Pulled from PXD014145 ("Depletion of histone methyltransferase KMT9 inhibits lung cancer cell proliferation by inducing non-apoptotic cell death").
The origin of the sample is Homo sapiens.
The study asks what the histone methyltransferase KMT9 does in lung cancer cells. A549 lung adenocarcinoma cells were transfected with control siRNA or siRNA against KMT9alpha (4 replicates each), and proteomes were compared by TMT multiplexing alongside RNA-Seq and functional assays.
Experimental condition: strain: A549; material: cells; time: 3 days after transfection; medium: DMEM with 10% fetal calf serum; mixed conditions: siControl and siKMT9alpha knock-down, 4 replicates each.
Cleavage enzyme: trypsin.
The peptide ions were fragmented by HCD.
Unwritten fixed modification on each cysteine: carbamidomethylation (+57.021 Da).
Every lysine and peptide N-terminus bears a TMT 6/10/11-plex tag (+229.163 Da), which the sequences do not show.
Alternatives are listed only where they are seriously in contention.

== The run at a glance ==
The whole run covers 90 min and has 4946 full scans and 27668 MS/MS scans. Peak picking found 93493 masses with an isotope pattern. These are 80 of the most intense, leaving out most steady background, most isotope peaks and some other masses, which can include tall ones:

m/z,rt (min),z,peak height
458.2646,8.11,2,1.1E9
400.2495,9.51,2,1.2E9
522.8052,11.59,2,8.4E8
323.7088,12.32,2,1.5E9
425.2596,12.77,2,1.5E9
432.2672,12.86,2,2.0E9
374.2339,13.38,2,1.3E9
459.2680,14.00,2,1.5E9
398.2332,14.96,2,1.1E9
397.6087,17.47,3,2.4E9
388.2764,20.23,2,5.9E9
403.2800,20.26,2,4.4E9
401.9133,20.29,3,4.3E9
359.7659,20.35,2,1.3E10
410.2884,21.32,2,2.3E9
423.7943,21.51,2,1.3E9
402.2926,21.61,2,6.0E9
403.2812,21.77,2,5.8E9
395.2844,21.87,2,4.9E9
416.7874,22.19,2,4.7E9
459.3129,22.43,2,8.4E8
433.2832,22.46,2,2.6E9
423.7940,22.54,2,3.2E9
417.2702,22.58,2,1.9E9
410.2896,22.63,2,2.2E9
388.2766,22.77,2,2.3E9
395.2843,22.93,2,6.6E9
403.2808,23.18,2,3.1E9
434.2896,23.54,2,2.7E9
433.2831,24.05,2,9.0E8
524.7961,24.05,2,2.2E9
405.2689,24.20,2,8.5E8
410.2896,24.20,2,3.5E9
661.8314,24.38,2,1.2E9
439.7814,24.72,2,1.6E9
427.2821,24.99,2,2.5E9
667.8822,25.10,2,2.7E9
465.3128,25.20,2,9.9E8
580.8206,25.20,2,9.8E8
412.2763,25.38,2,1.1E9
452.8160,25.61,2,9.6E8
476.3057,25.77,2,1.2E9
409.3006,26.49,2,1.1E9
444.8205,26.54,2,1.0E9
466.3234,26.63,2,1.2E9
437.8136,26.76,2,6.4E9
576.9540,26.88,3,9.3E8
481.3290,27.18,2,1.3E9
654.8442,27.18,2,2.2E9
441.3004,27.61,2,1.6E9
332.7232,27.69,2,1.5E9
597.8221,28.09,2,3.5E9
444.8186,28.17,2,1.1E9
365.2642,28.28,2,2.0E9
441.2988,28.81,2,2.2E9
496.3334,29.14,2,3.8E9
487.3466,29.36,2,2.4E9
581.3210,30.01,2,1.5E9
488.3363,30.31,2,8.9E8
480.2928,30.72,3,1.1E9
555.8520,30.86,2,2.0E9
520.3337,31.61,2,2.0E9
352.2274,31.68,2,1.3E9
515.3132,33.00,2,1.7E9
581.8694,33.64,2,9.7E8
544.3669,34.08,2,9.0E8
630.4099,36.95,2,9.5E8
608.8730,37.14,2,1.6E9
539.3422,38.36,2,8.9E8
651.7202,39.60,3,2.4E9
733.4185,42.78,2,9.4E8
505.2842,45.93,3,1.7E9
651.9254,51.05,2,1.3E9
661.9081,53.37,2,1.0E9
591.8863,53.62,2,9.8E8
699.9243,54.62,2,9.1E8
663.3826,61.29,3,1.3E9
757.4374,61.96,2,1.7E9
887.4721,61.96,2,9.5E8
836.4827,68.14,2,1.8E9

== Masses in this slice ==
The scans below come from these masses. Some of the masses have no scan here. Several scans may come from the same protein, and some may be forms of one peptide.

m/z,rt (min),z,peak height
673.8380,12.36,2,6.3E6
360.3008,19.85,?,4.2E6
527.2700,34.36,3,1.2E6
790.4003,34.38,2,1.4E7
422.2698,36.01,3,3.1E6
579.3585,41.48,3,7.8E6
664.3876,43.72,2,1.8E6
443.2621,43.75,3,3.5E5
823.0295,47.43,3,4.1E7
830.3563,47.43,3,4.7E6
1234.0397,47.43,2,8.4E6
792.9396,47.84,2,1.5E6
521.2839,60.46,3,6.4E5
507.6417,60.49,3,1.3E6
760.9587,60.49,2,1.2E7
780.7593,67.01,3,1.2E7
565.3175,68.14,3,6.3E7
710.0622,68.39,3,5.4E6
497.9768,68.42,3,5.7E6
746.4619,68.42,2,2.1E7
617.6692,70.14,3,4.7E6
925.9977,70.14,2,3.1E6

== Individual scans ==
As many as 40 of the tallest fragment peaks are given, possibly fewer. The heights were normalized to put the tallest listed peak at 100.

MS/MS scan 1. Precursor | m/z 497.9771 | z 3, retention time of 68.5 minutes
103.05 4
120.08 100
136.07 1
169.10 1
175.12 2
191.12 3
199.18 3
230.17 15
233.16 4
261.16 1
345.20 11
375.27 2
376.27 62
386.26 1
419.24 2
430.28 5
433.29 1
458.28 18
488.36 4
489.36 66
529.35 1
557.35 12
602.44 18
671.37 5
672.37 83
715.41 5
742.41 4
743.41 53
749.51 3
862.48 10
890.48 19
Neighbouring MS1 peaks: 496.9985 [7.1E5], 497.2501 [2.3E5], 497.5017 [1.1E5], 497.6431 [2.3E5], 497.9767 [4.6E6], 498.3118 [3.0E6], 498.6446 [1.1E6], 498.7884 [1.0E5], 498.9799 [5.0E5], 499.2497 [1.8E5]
Best candidate: DLVDAFLLK 99%
Ions assigned:
120.08,immonium F
230.17,cleaved tag
233.16,int(FL-CO)
261.16,int(FL)
345.20,b1
376.27,y1
430.28,a2
458.28,b2
489.36,y2
529.35,a3
557.35,b3
602.44,y3
672.37,b4
715.41,a5
743.41,b5
749.51,y4
862.48,a6
890.48,b6

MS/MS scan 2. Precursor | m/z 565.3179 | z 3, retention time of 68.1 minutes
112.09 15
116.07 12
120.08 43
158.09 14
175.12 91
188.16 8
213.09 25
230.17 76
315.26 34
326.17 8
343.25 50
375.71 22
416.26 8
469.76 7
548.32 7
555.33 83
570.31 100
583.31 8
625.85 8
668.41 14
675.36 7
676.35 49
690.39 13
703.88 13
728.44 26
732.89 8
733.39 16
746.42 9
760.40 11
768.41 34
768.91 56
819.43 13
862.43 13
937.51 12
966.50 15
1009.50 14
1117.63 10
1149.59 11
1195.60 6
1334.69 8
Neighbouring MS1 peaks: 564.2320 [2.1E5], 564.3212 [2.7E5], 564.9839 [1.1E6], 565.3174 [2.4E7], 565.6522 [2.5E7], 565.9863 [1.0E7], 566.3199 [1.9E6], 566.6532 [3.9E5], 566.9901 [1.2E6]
Best candidate: LPDIFEAQIAGLR and a sodium ion in place of a proton (+21.982 Da), position not fixed by the fragments 90%
Ions assigned:
112.09,immonium R-NH3
120.08,immonium F
158.09,y1-NH3
175.12,y1
213.09,int(PD)
230.17,cleaved tag
315.26,a1
326.17,int(PDI)
343.25,b1
416.26,y4
555.33,b3
570.31,y10++
668.41,b4
676.35,y12++
728.44,y7
862.43,y8-NH3
966.50,b6
1009.50,y9-NH3

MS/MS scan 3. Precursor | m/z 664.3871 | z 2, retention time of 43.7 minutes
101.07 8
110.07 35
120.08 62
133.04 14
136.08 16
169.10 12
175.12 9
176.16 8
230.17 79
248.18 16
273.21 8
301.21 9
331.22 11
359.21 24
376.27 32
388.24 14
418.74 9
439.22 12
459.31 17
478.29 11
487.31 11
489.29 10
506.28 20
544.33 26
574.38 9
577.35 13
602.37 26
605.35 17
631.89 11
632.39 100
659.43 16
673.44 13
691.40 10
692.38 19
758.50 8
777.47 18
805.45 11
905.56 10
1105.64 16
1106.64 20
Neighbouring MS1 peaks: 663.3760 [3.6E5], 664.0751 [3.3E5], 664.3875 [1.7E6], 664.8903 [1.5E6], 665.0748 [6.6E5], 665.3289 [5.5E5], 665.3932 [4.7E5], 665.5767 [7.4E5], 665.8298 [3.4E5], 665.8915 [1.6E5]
Best candidate: EFVSIM[Oxidation]K 99%
Ions assigned:
120.08,immonium F
230.17,cleaved tag
331.22,a1
359.21,b1
376.27,y1
459.31,y2-CH4SO
478.29,a2
506.28,b2
577.35,a3
605.35,b3
632.39,parent-CH4SO++
659.43,y4-CH4SO
692.38,b4
758.50,y5-CH4SO
905.56,y6-CH4SO

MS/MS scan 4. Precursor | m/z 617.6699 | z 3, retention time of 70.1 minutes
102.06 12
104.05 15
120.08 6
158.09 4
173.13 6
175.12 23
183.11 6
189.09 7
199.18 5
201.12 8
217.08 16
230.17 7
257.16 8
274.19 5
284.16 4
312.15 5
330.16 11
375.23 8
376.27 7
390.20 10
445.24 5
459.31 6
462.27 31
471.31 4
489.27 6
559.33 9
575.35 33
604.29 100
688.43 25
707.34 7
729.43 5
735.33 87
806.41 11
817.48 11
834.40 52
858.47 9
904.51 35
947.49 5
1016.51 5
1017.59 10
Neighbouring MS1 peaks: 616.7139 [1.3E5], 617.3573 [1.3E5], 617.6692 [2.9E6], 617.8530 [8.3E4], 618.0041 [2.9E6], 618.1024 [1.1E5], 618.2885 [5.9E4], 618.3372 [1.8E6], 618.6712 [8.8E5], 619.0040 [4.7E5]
Best candidate: CVDMVISELISTVR 99%
Ions assigned:
102.06,immonium E
104.05,immonium M
158.09,y1-NH3
173.13,int(IS-CO)
175.12,y1
183.11,int(IS-H2O)
189.09,int(ST)
201.12,int(IS)
217.08,int(SE)
230.17,cleaved tag
257.16,y2-NH3
274.19,y2
312.15,int(ISE-H2O)
330.16,int(ISE)
375.23,y3
390.20,b1
445.24,y4-NH3
462.27,y4
489.27,b2
575.35,y5
604.29,b3
688.43,y6
707.34,a4
735.33,b4
806.41,a5
817.48,y7
834.40,b5
904.51,y8
947.49,b6
1016.51,b7-H2O
1017.59,y9

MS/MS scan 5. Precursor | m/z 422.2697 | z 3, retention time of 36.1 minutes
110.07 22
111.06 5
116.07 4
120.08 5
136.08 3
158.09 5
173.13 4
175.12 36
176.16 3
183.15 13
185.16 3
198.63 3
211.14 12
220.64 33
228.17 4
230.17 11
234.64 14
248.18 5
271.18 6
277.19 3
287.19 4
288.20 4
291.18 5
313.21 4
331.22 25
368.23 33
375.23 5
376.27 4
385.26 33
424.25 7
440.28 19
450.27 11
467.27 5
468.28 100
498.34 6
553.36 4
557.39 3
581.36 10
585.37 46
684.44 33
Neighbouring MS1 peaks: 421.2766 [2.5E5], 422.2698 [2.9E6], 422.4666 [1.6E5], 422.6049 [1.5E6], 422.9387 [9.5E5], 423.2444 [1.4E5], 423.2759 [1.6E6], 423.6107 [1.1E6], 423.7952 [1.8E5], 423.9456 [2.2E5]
Best candidate: THIVSIPLR 99%
Ions assigned:
110.07,immonium H
158.09,y1-NH3
175.12,y1
183.15,int(IP-CO)
211.14,int(IP)
230.17,cleaved tag
234.64,b2++
271.18,y2-NH3
288.20,y2
291.18,b3++
331.22,b1
368.23,y3-NH3
375.23,b5-H2O++
385.26,y3
440.28,a2
450.27,b2-H2O
468.28,b2
498.34,y4
553.36,a3
581.36,b3
585.37,y5
684.44,y6

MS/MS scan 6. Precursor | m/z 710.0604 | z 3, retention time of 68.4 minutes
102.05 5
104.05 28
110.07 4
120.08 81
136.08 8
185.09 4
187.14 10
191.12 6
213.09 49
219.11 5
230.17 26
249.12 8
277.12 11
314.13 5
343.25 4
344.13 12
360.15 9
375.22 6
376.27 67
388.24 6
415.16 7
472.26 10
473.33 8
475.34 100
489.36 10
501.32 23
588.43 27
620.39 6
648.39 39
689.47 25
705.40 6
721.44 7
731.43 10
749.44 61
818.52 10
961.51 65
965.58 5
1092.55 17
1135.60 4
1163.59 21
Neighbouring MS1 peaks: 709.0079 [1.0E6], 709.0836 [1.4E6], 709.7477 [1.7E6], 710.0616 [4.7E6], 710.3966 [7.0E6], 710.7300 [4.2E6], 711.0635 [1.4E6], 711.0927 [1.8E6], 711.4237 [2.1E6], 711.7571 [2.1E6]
Best candidate: TGLFTPDMAFETIVK 99%
Ions assigned:
102.05,immonium E
104.05,immonium M
120.08,immonium F
185.09,int(PD-CO)
191.12,int(AF-CO)
213.09,int(PD)
219.11,int(AF)
230.17,cleaved tag
249.12,int(FT)
277.12,int(FE)
314.13,int(TPD)
344.13,int(PDM)
376.27,y1
388.24,b2
415.16,int(PDMA)
473.33,a3
475.34,y2
501.32,b3
588.43,y3
620.39,a4
648.39,b4
689.47,y4
721.44,a5
731.43,b5-H2O
749.44,b5
818.52,y5
961.51,b7
965.58,y6
1092.55,b8
1135.60,a9
1163.59,b9

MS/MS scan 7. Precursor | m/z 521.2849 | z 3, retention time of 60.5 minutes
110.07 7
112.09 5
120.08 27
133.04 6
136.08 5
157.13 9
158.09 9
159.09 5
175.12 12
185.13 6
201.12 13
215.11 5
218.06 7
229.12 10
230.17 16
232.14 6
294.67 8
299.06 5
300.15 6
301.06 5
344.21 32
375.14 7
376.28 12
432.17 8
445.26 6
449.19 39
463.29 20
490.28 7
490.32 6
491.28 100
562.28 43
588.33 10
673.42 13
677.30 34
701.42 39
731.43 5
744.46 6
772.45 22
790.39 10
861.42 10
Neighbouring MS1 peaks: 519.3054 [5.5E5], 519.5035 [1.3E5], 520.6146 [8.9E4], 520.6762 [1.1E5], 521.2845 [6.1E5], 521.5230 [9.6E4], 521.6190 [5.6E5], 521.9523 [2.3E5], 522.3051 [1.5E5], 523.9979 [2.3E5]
Best candidate: NFPLALDLGCGR 99%
Ions assigned:
112.09,immonium R-NH3
120.08,immonium F
133.04,immonium C(cam)
157.13,int(LA-CO)
158.09,y1-NH3
175.12,y1
185.13,int(LA)
201.12,int(LD-CO)
215.11,y2-NH3
218.06,int(GC)
229.12,int(LD)
230.17,cleaved tag
232.14,y2
300.15,int(ALD)
344.21,b1
375.14,y3-NH3
432.17,y4-NH3
449.19,y4
463.29,a2
491.28,b2
562.28,y5
588.33,b3
673.42,a4
677.30,y6
701.42,b4
744.46,a5
772.45,b5
790.39,y7
861.42,y8

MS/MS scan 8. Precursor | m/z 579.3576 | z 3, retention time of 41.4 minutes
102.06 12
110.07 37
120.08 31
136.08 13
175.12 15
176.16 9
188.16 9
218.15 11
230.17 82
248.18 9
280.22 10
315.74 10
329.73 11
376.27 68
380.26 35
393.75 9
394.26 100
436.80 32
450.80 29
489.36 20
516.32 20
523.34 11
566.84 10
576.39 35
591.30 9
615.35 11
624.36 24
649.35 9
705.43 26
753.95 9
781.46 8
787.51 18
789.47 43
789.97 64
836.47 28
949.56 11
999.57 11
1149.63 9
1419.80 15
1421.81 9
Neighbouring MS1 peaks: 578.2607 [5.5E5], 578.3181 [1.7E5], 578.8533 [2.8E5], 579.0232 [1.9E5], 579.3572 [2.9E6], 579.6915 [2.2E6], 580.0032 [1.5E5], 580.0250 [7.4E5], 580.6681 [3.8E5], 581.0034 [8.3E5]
Best candidate: KAEIMESIK 99%
Ions assigned:
102.06,immonium E
230.17,cleaved tag
329.73,b2++
376.27,y1
394.26,b3++
450.80,b4++
489.36,y2
516.32,b5++
576.39,y3
615.35,b7-H2O++
624.36,b7++
705.43,y4
787.51,b3
836.47,y5
949.56,y6
1149.63,y8

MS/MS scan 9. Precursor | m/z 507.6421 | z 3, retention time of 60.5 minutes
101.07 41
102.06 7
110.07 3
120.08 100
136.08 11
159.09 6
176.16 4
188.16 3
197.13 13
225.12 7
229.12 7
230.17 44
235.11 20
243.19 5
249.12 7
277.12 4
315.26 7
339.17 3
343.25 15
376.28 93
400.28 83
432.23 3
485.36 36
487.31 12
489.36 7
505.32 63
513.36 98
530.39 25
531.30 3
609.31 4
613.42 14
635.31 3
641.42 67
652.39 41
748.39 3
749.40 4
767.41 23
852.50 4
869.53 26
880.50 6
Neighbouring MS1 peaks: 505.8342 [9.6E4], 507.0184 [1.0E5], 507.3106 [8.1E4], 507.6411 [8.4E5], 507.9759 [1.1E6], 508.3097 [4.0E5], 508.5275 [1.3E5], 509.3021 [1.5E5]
Best candidate: LGIQLDFEK 99%
Ions assigned:
101.07,immonium Q
102.06,immonium E
120.08,immonium F
229.12,int(LD)
230.17,cleaved tag
249.12,int(FE-CO)
277.12,int(FE)
315.26,a1
343.25,b1
376.28,y1
400.28,b2
485.36,a3
487.31,y2-H2O
505.32,y2
513.36,b3
613.42,a4
641.42,b4
652.39,y3
749.40,y4-H2O
767.41,y4
852.50,b6-NH3
869.53,b6
880.50,y5

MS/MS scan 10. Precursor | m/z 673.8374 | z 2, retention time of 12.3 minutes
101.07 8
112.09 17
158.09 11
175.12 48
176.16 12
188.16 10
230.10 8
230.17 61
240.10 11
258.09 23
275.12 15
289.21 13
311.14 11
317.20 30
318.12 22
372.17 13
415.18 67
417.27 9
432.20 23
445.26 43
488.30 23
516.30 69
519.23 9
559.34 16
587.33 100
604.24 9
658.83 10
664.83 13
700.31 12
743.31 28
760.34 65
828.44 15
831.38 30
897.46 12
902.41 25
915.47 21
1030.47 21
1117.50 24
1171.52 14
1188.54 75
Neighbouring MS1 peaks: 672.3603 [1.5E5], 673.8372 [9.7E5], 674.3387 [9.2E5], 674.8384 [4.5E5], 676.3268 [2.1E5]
Best candidate: SQAAPGSSPCR 99%
Ions assigned:
101.07,immonium Q
112.09,immonium R-NH3
158.09,y1-NH3
175.12,y1
230.10,int(PC-CO)
230.17,cleaved tag
258.09,int(PC)
289.21,a1
317.20,b1
318.12,y2-NH3
415.18,y3-NH3
417.27,a2
432.20,y3
445.26,b2
488.30,a3
516.30,b3
519.23,y4
559.34,a4
587.33,b4
664.83,parent-H2O++
743.31,y7-NH3
760.34,y7
828.44,b7
831.38,y8
897.46,b8-H2O
902.41,y9
915.47,b8
1030.47,y10

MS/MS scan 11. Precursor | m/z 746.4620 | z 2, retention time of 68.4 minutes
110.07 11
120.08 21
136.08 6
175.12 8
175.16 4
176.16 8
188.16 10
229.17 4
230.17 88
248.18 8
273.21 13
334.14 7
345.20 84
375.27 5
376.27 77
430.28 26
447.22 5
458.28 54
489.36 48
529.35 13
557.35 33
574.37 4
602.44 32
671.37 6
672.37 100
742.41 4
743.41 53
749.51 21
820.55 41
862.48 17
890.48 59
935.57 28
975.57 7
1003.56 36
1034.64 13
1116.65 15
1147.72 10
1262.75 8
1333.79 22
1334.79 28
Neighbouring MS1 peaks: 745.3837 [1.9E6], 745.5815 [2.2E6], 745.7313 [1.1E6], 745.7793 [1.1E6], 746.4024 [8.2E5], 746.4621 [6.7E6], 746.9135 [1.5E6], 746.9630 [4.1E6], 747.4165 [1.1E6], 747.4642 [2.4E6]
The same neutral mass as scan 1, in a different charge state and at about the same time. Recurring here: that scan's b3, b4, b5, b6, y1, y2, y3 and y4.
Best candidate: DLVDAFLLK 99%
Ions assigned:
120.08,immonium F
230.17,cleaved tag
334.14,int(DAF)
345.20,b1
376.27,y1
430.28,a2
447.22,int(DAFL)
458.28,b2
489.36,y2
529.35,a3
557.35,b3
602.44,y3
672.37,b4
743.41,b5
749.51,y4
820.55,y5
862.48,a6
890.48,b6
935.57,y6
975.57,a7
1003.56,b7
1034.64,y7
1116.65,b8
1147.72,y8

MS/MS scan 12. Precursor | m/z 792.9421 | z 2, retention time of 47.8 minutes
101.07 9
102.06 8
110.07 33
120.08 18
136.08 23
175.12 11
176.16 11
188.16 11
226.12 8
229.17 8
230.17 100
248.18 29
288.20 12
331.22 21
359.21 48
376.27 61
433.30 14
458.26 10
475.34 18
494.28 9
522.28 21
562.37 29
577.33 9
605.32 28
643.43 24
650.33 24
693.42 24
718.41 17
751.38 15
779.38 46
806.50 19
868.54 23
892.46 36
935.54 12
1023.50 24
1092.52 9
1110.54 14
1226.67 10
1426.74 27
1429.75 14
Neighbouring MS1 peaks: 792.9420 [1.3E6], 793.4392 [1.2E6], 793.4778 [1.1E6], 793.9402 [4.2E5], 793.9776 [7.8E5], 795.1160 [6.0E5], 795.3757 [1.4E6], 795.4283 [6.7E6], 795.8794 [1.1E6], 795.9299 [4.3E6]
Best candidate: EYQELMSVK 99%
Ions assigned:
101.07,immonium Q
102.06,immonium E
136.08,immonium Y
230.17,cleaved tag
331.22,a1
359.21,b1
376.27,y1
475.34,y2
494.28,a2
522.28,b2
562.37,y3
605.32,y8-NH3++
650.33,b3
693.42,y4
751.38,a4
779.38,b4
806.50,y5
892.46,b5
935.54,y6
1023.50,b6
1092.52,b7-H2O
1110.54,b7
1226.67,y8

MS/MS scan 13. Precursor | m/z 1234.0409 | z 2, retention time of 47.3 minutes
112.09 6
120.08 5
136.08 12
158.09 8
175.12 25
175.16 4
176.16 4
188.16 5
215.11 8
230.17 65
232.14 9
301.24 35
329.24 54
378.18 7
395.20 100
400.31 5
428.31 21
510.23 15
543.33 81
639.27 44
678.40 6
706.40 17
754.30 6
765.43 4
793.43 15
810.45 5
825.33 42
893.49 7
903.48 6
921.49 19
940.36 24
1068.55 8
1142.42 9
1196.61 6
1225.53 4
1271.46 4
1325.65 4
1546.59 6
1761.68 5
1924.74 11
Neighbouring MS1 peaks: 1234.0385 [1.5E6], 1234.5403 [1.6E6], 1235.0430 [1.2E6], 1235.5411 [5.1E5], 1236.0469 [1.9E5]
Best candidate: VVDYSQFQESDDADEDYGR 99%
Ions assigned:
112.09,immonium R-NH3
120.08,immonium F
136.08,immonium Y
158.09,y1-NH3
175.12,y1
215.11,y2-NH3
230.17,cleaved tag
232.14,y2
301.24,a1
329.24,b1
378.18,y3-NH3
395.20,y3
400.31,a2
428.31,b2
510.23,y4
543.33,b3
639.27,y5
678.40,a4
706.40,b4
754.30,y6
765.43,a5
793.43,b5
825.33,y7
893.49,a6
903.48,b6-H2O
921.49,b6
940.36,y8
1068.55,b7
1142.42,y10
1196.61,b8
1225.53,parent-NH3++
1271.46,y11
1325.65,b9
1546.59,y13
1761.68,y15
1924.74,y16

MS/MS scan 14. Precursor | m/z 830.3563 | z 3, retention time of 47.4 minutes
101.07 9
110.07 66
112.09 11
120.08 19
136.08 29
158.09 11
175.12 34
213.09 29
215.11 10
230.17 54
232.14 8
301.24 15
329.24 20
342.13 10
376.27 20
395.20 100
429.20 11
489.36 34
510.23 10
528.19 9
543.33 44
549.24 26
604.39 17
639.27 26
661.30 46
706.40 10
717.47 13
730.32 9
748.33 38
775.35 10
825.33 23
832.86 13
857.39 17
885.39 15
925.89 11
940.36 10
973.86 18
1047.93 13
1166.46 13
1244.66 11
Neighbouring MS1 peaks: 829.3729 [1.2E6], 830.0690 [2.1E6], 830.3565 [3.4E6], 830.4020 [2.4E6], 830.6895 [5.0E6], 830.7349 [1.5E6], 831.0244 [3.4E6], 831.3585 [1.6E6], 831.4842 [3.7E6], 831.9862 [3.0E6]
Compared with scan 13, the neutral mass is about 21.98 Da heavier. Shared peaks include scan 13's b4, y1, y2, y3, y4, y5, y7 and y8.
Best candidate: VVDYSQFQESDDADEDYGR with a sodium ion in place of a proton (+21.982 Da) (unlocalised) 90%
Ions assigned:
101.07,immonium Q
112.09,immonium R-NH3
120.08,immonium F
136.08,immonium Y
158.09,y1-NH3
175.12,y1
215.11,y2-NH3
230.17,cleaved tag
232.14,y2
301.24,a1
329.24,b1
395.20,y3
510.23,y4
528.19,y9++
543.33,b3
639.27,y5
706.40,b4
825.33,y7
940.36,y8
973.86,y16++

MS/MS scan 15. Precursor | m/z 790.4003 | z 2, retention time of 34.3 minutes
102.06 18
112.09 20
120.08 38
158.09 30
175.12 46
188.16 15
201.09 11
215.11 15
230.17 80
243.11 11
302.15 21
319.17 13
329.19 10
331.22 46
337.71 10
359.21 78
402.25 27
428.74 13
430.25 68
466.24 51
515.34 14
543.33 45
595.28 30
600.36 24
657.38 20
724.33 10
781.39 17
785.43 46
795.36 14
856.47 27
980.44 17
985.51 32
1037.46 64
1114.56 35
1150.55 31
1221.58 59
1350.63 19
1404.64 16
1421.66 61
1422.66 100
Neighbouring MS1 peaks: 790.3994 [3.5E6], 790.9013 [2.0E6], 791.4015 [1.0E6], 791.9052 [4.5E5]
Best candidate: EALGGQAEEFSGR 99%
Ions assigned:
102.06,immonium E
112.09,immonium R-NH3
120.08,immonium F
158.09,y1-NH3
175.12,y1
201.09,int(AE)
215.11,y2-NH3
230.17,cleaved tag
243.11,int(GGQ)
302.15,y3-NH3
319.17,y3
331.22,a1
359.21,b1
402.25,a2
430.25,b2
466.24,y4
515.34,a3
543.33,b3
595.28,y5
600.36,b4
657.38,b5
724.33,y6
781.39,parent-H2O++
785.43,b6
795.36,y7
856.47,b7
980.44,y9
985.51,b8
1037.46,y10
1114.56,b9
1150.55,y11
1221.58,y12

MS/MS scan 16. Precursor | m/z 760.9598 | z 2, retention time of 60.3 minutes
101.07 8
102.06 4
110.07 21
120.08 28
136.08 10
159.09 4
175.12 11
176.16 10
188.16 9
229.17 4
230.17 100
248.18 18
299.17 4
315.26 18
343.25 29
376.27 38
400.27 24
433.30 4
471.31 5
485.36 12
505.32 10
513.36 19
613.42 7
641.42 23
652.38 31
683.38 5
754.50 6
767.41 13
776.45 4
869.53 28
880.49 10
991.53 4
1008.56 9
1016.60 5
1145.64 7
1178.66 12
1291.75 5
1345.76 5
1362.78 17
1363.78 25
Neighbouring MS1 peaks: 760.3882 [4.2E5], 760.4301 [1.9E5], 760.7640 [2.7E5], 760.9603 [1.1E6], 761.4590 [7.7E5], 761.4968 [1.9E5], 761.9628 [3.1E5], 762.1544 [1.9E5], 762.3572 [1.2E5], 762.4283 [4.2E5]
The same neutral mass as scan 9, at another charge and at about the same time. The peaks in common include scan 9's b3, b4, b6, y1, y2, y3, y4 and y5.
Best candidate: LGIQLDFEK 99%
Ions assigned:
101.07,immonium Q
102.06,immonium E
120.08,immonium F
230.17,cleaved tag
299.17,int(GIQ)
315.26,a1
343.25,b1
376.27,y1
400.27,b2
485.36,a3
505.32,y2
513.36,b3
613.42,a4
641.42,b4
652.38,y3
754.50,b5
767.41,y4
869.53,b6
880.49,y5
991.53,y6-NH3
1008.56,y6
1016.60,b7
1145.64,b8
1178.66,y8

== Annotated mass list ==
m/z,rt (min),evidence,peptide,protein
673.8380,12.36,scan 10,SQAAPGSSPCR,AFAP1
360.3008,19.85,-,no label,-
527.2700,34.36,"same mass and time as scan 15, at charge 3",EALGGQAEEFSGR,CYP2S1
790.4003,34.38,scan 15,EALGGQAEEFSGR,CYP2S1
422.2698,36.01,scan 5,THIVSIPLR,AFAP1
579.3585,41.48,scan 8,KAEIMESIK,SMC1A
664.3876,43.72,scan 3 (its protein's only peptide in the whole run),EFVSIM[Oxidation]K,MICU1 (rests on one peptide)
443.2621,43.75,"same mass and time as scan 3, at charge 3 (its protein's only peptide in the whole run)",EFVSIM[Oxidation]K,MICU1 (rests on one peptide)
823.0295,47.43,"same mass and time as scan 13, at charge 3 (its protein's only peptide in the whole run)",VVDYSQFQESDDADEDYGR,NUCKS1 (rests on one peptide)
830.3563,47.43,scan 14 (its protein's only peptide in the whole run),VVDYSQFQESDDADEDYGR + a sodium ion in place of a proton (+21.982 Da) (site open),NUCKS1 (rests on one peptide)
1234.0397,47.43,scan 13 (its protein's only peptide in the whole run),VVDYSQFQESDDADEDYGR,NUCKS1 (rests on one peptide)
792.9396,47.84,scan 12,EYQELMSVK,KRT7 (or a close relative)
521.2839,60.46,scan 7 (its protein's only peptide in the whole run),NFPLALDLGCGR,NDUFAF5 (rests on one peptide)
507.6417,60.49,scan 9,LGIQLDFEK,SMC1A
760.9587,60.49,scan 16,LGIQLDFEK,SMC1A
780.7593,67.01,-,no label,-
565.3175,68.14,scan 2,LPDIFEAQIAGLR + a sodium ion in place of a proton (+21.982 Da) (site open),KRT7 (or a close relative)
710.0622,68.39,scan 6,TGLFTPDMAFETIVK,DNM1
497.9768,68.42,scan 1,DLVDAFLLK,CYP2S1
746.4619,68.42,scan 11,DLVDAFLLK,CYP2S1
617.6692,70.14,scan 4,CVDMVISELISTVR,DNM1
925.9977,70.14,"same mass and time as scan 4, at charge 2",CVDMVISELISTVR,DNM1

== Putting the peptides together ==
- Scans 1, 11 and 15: 2 peptides of Cytochrome P450 2S1 (CYP2S1, Q96SQ9). These scans cover residues 89-101 and 267-275 of its 504 residues.
- Scans 2 and 12: 2 peptides of Keratin, type II cytoskeletal 7 (KRT7, P08729). These scans cover residues 137-149 and 374-382 of its 469 residues. 1 of the peptides could also come from a close relative.
- Scans 4 and 6: 2 peptides of Dynamin-1 (DNM1, Q05193). These scans cover residues 400-414 and 427-440 of its 864 residues.
- Scans 5 and 10: 2 peptides of Actin filament-associated protein 1 (AFAP1, Q8N556). These scans cover residues 385-393 and 704-714 of its 730 residues.
- Scans 8, 9 and 16: 2 peptides of Structural maintenance of chromosomes protein 1A (SMC1A, Q14683). These scans cover residues 500-508 and 817-825 of its 1233 residues.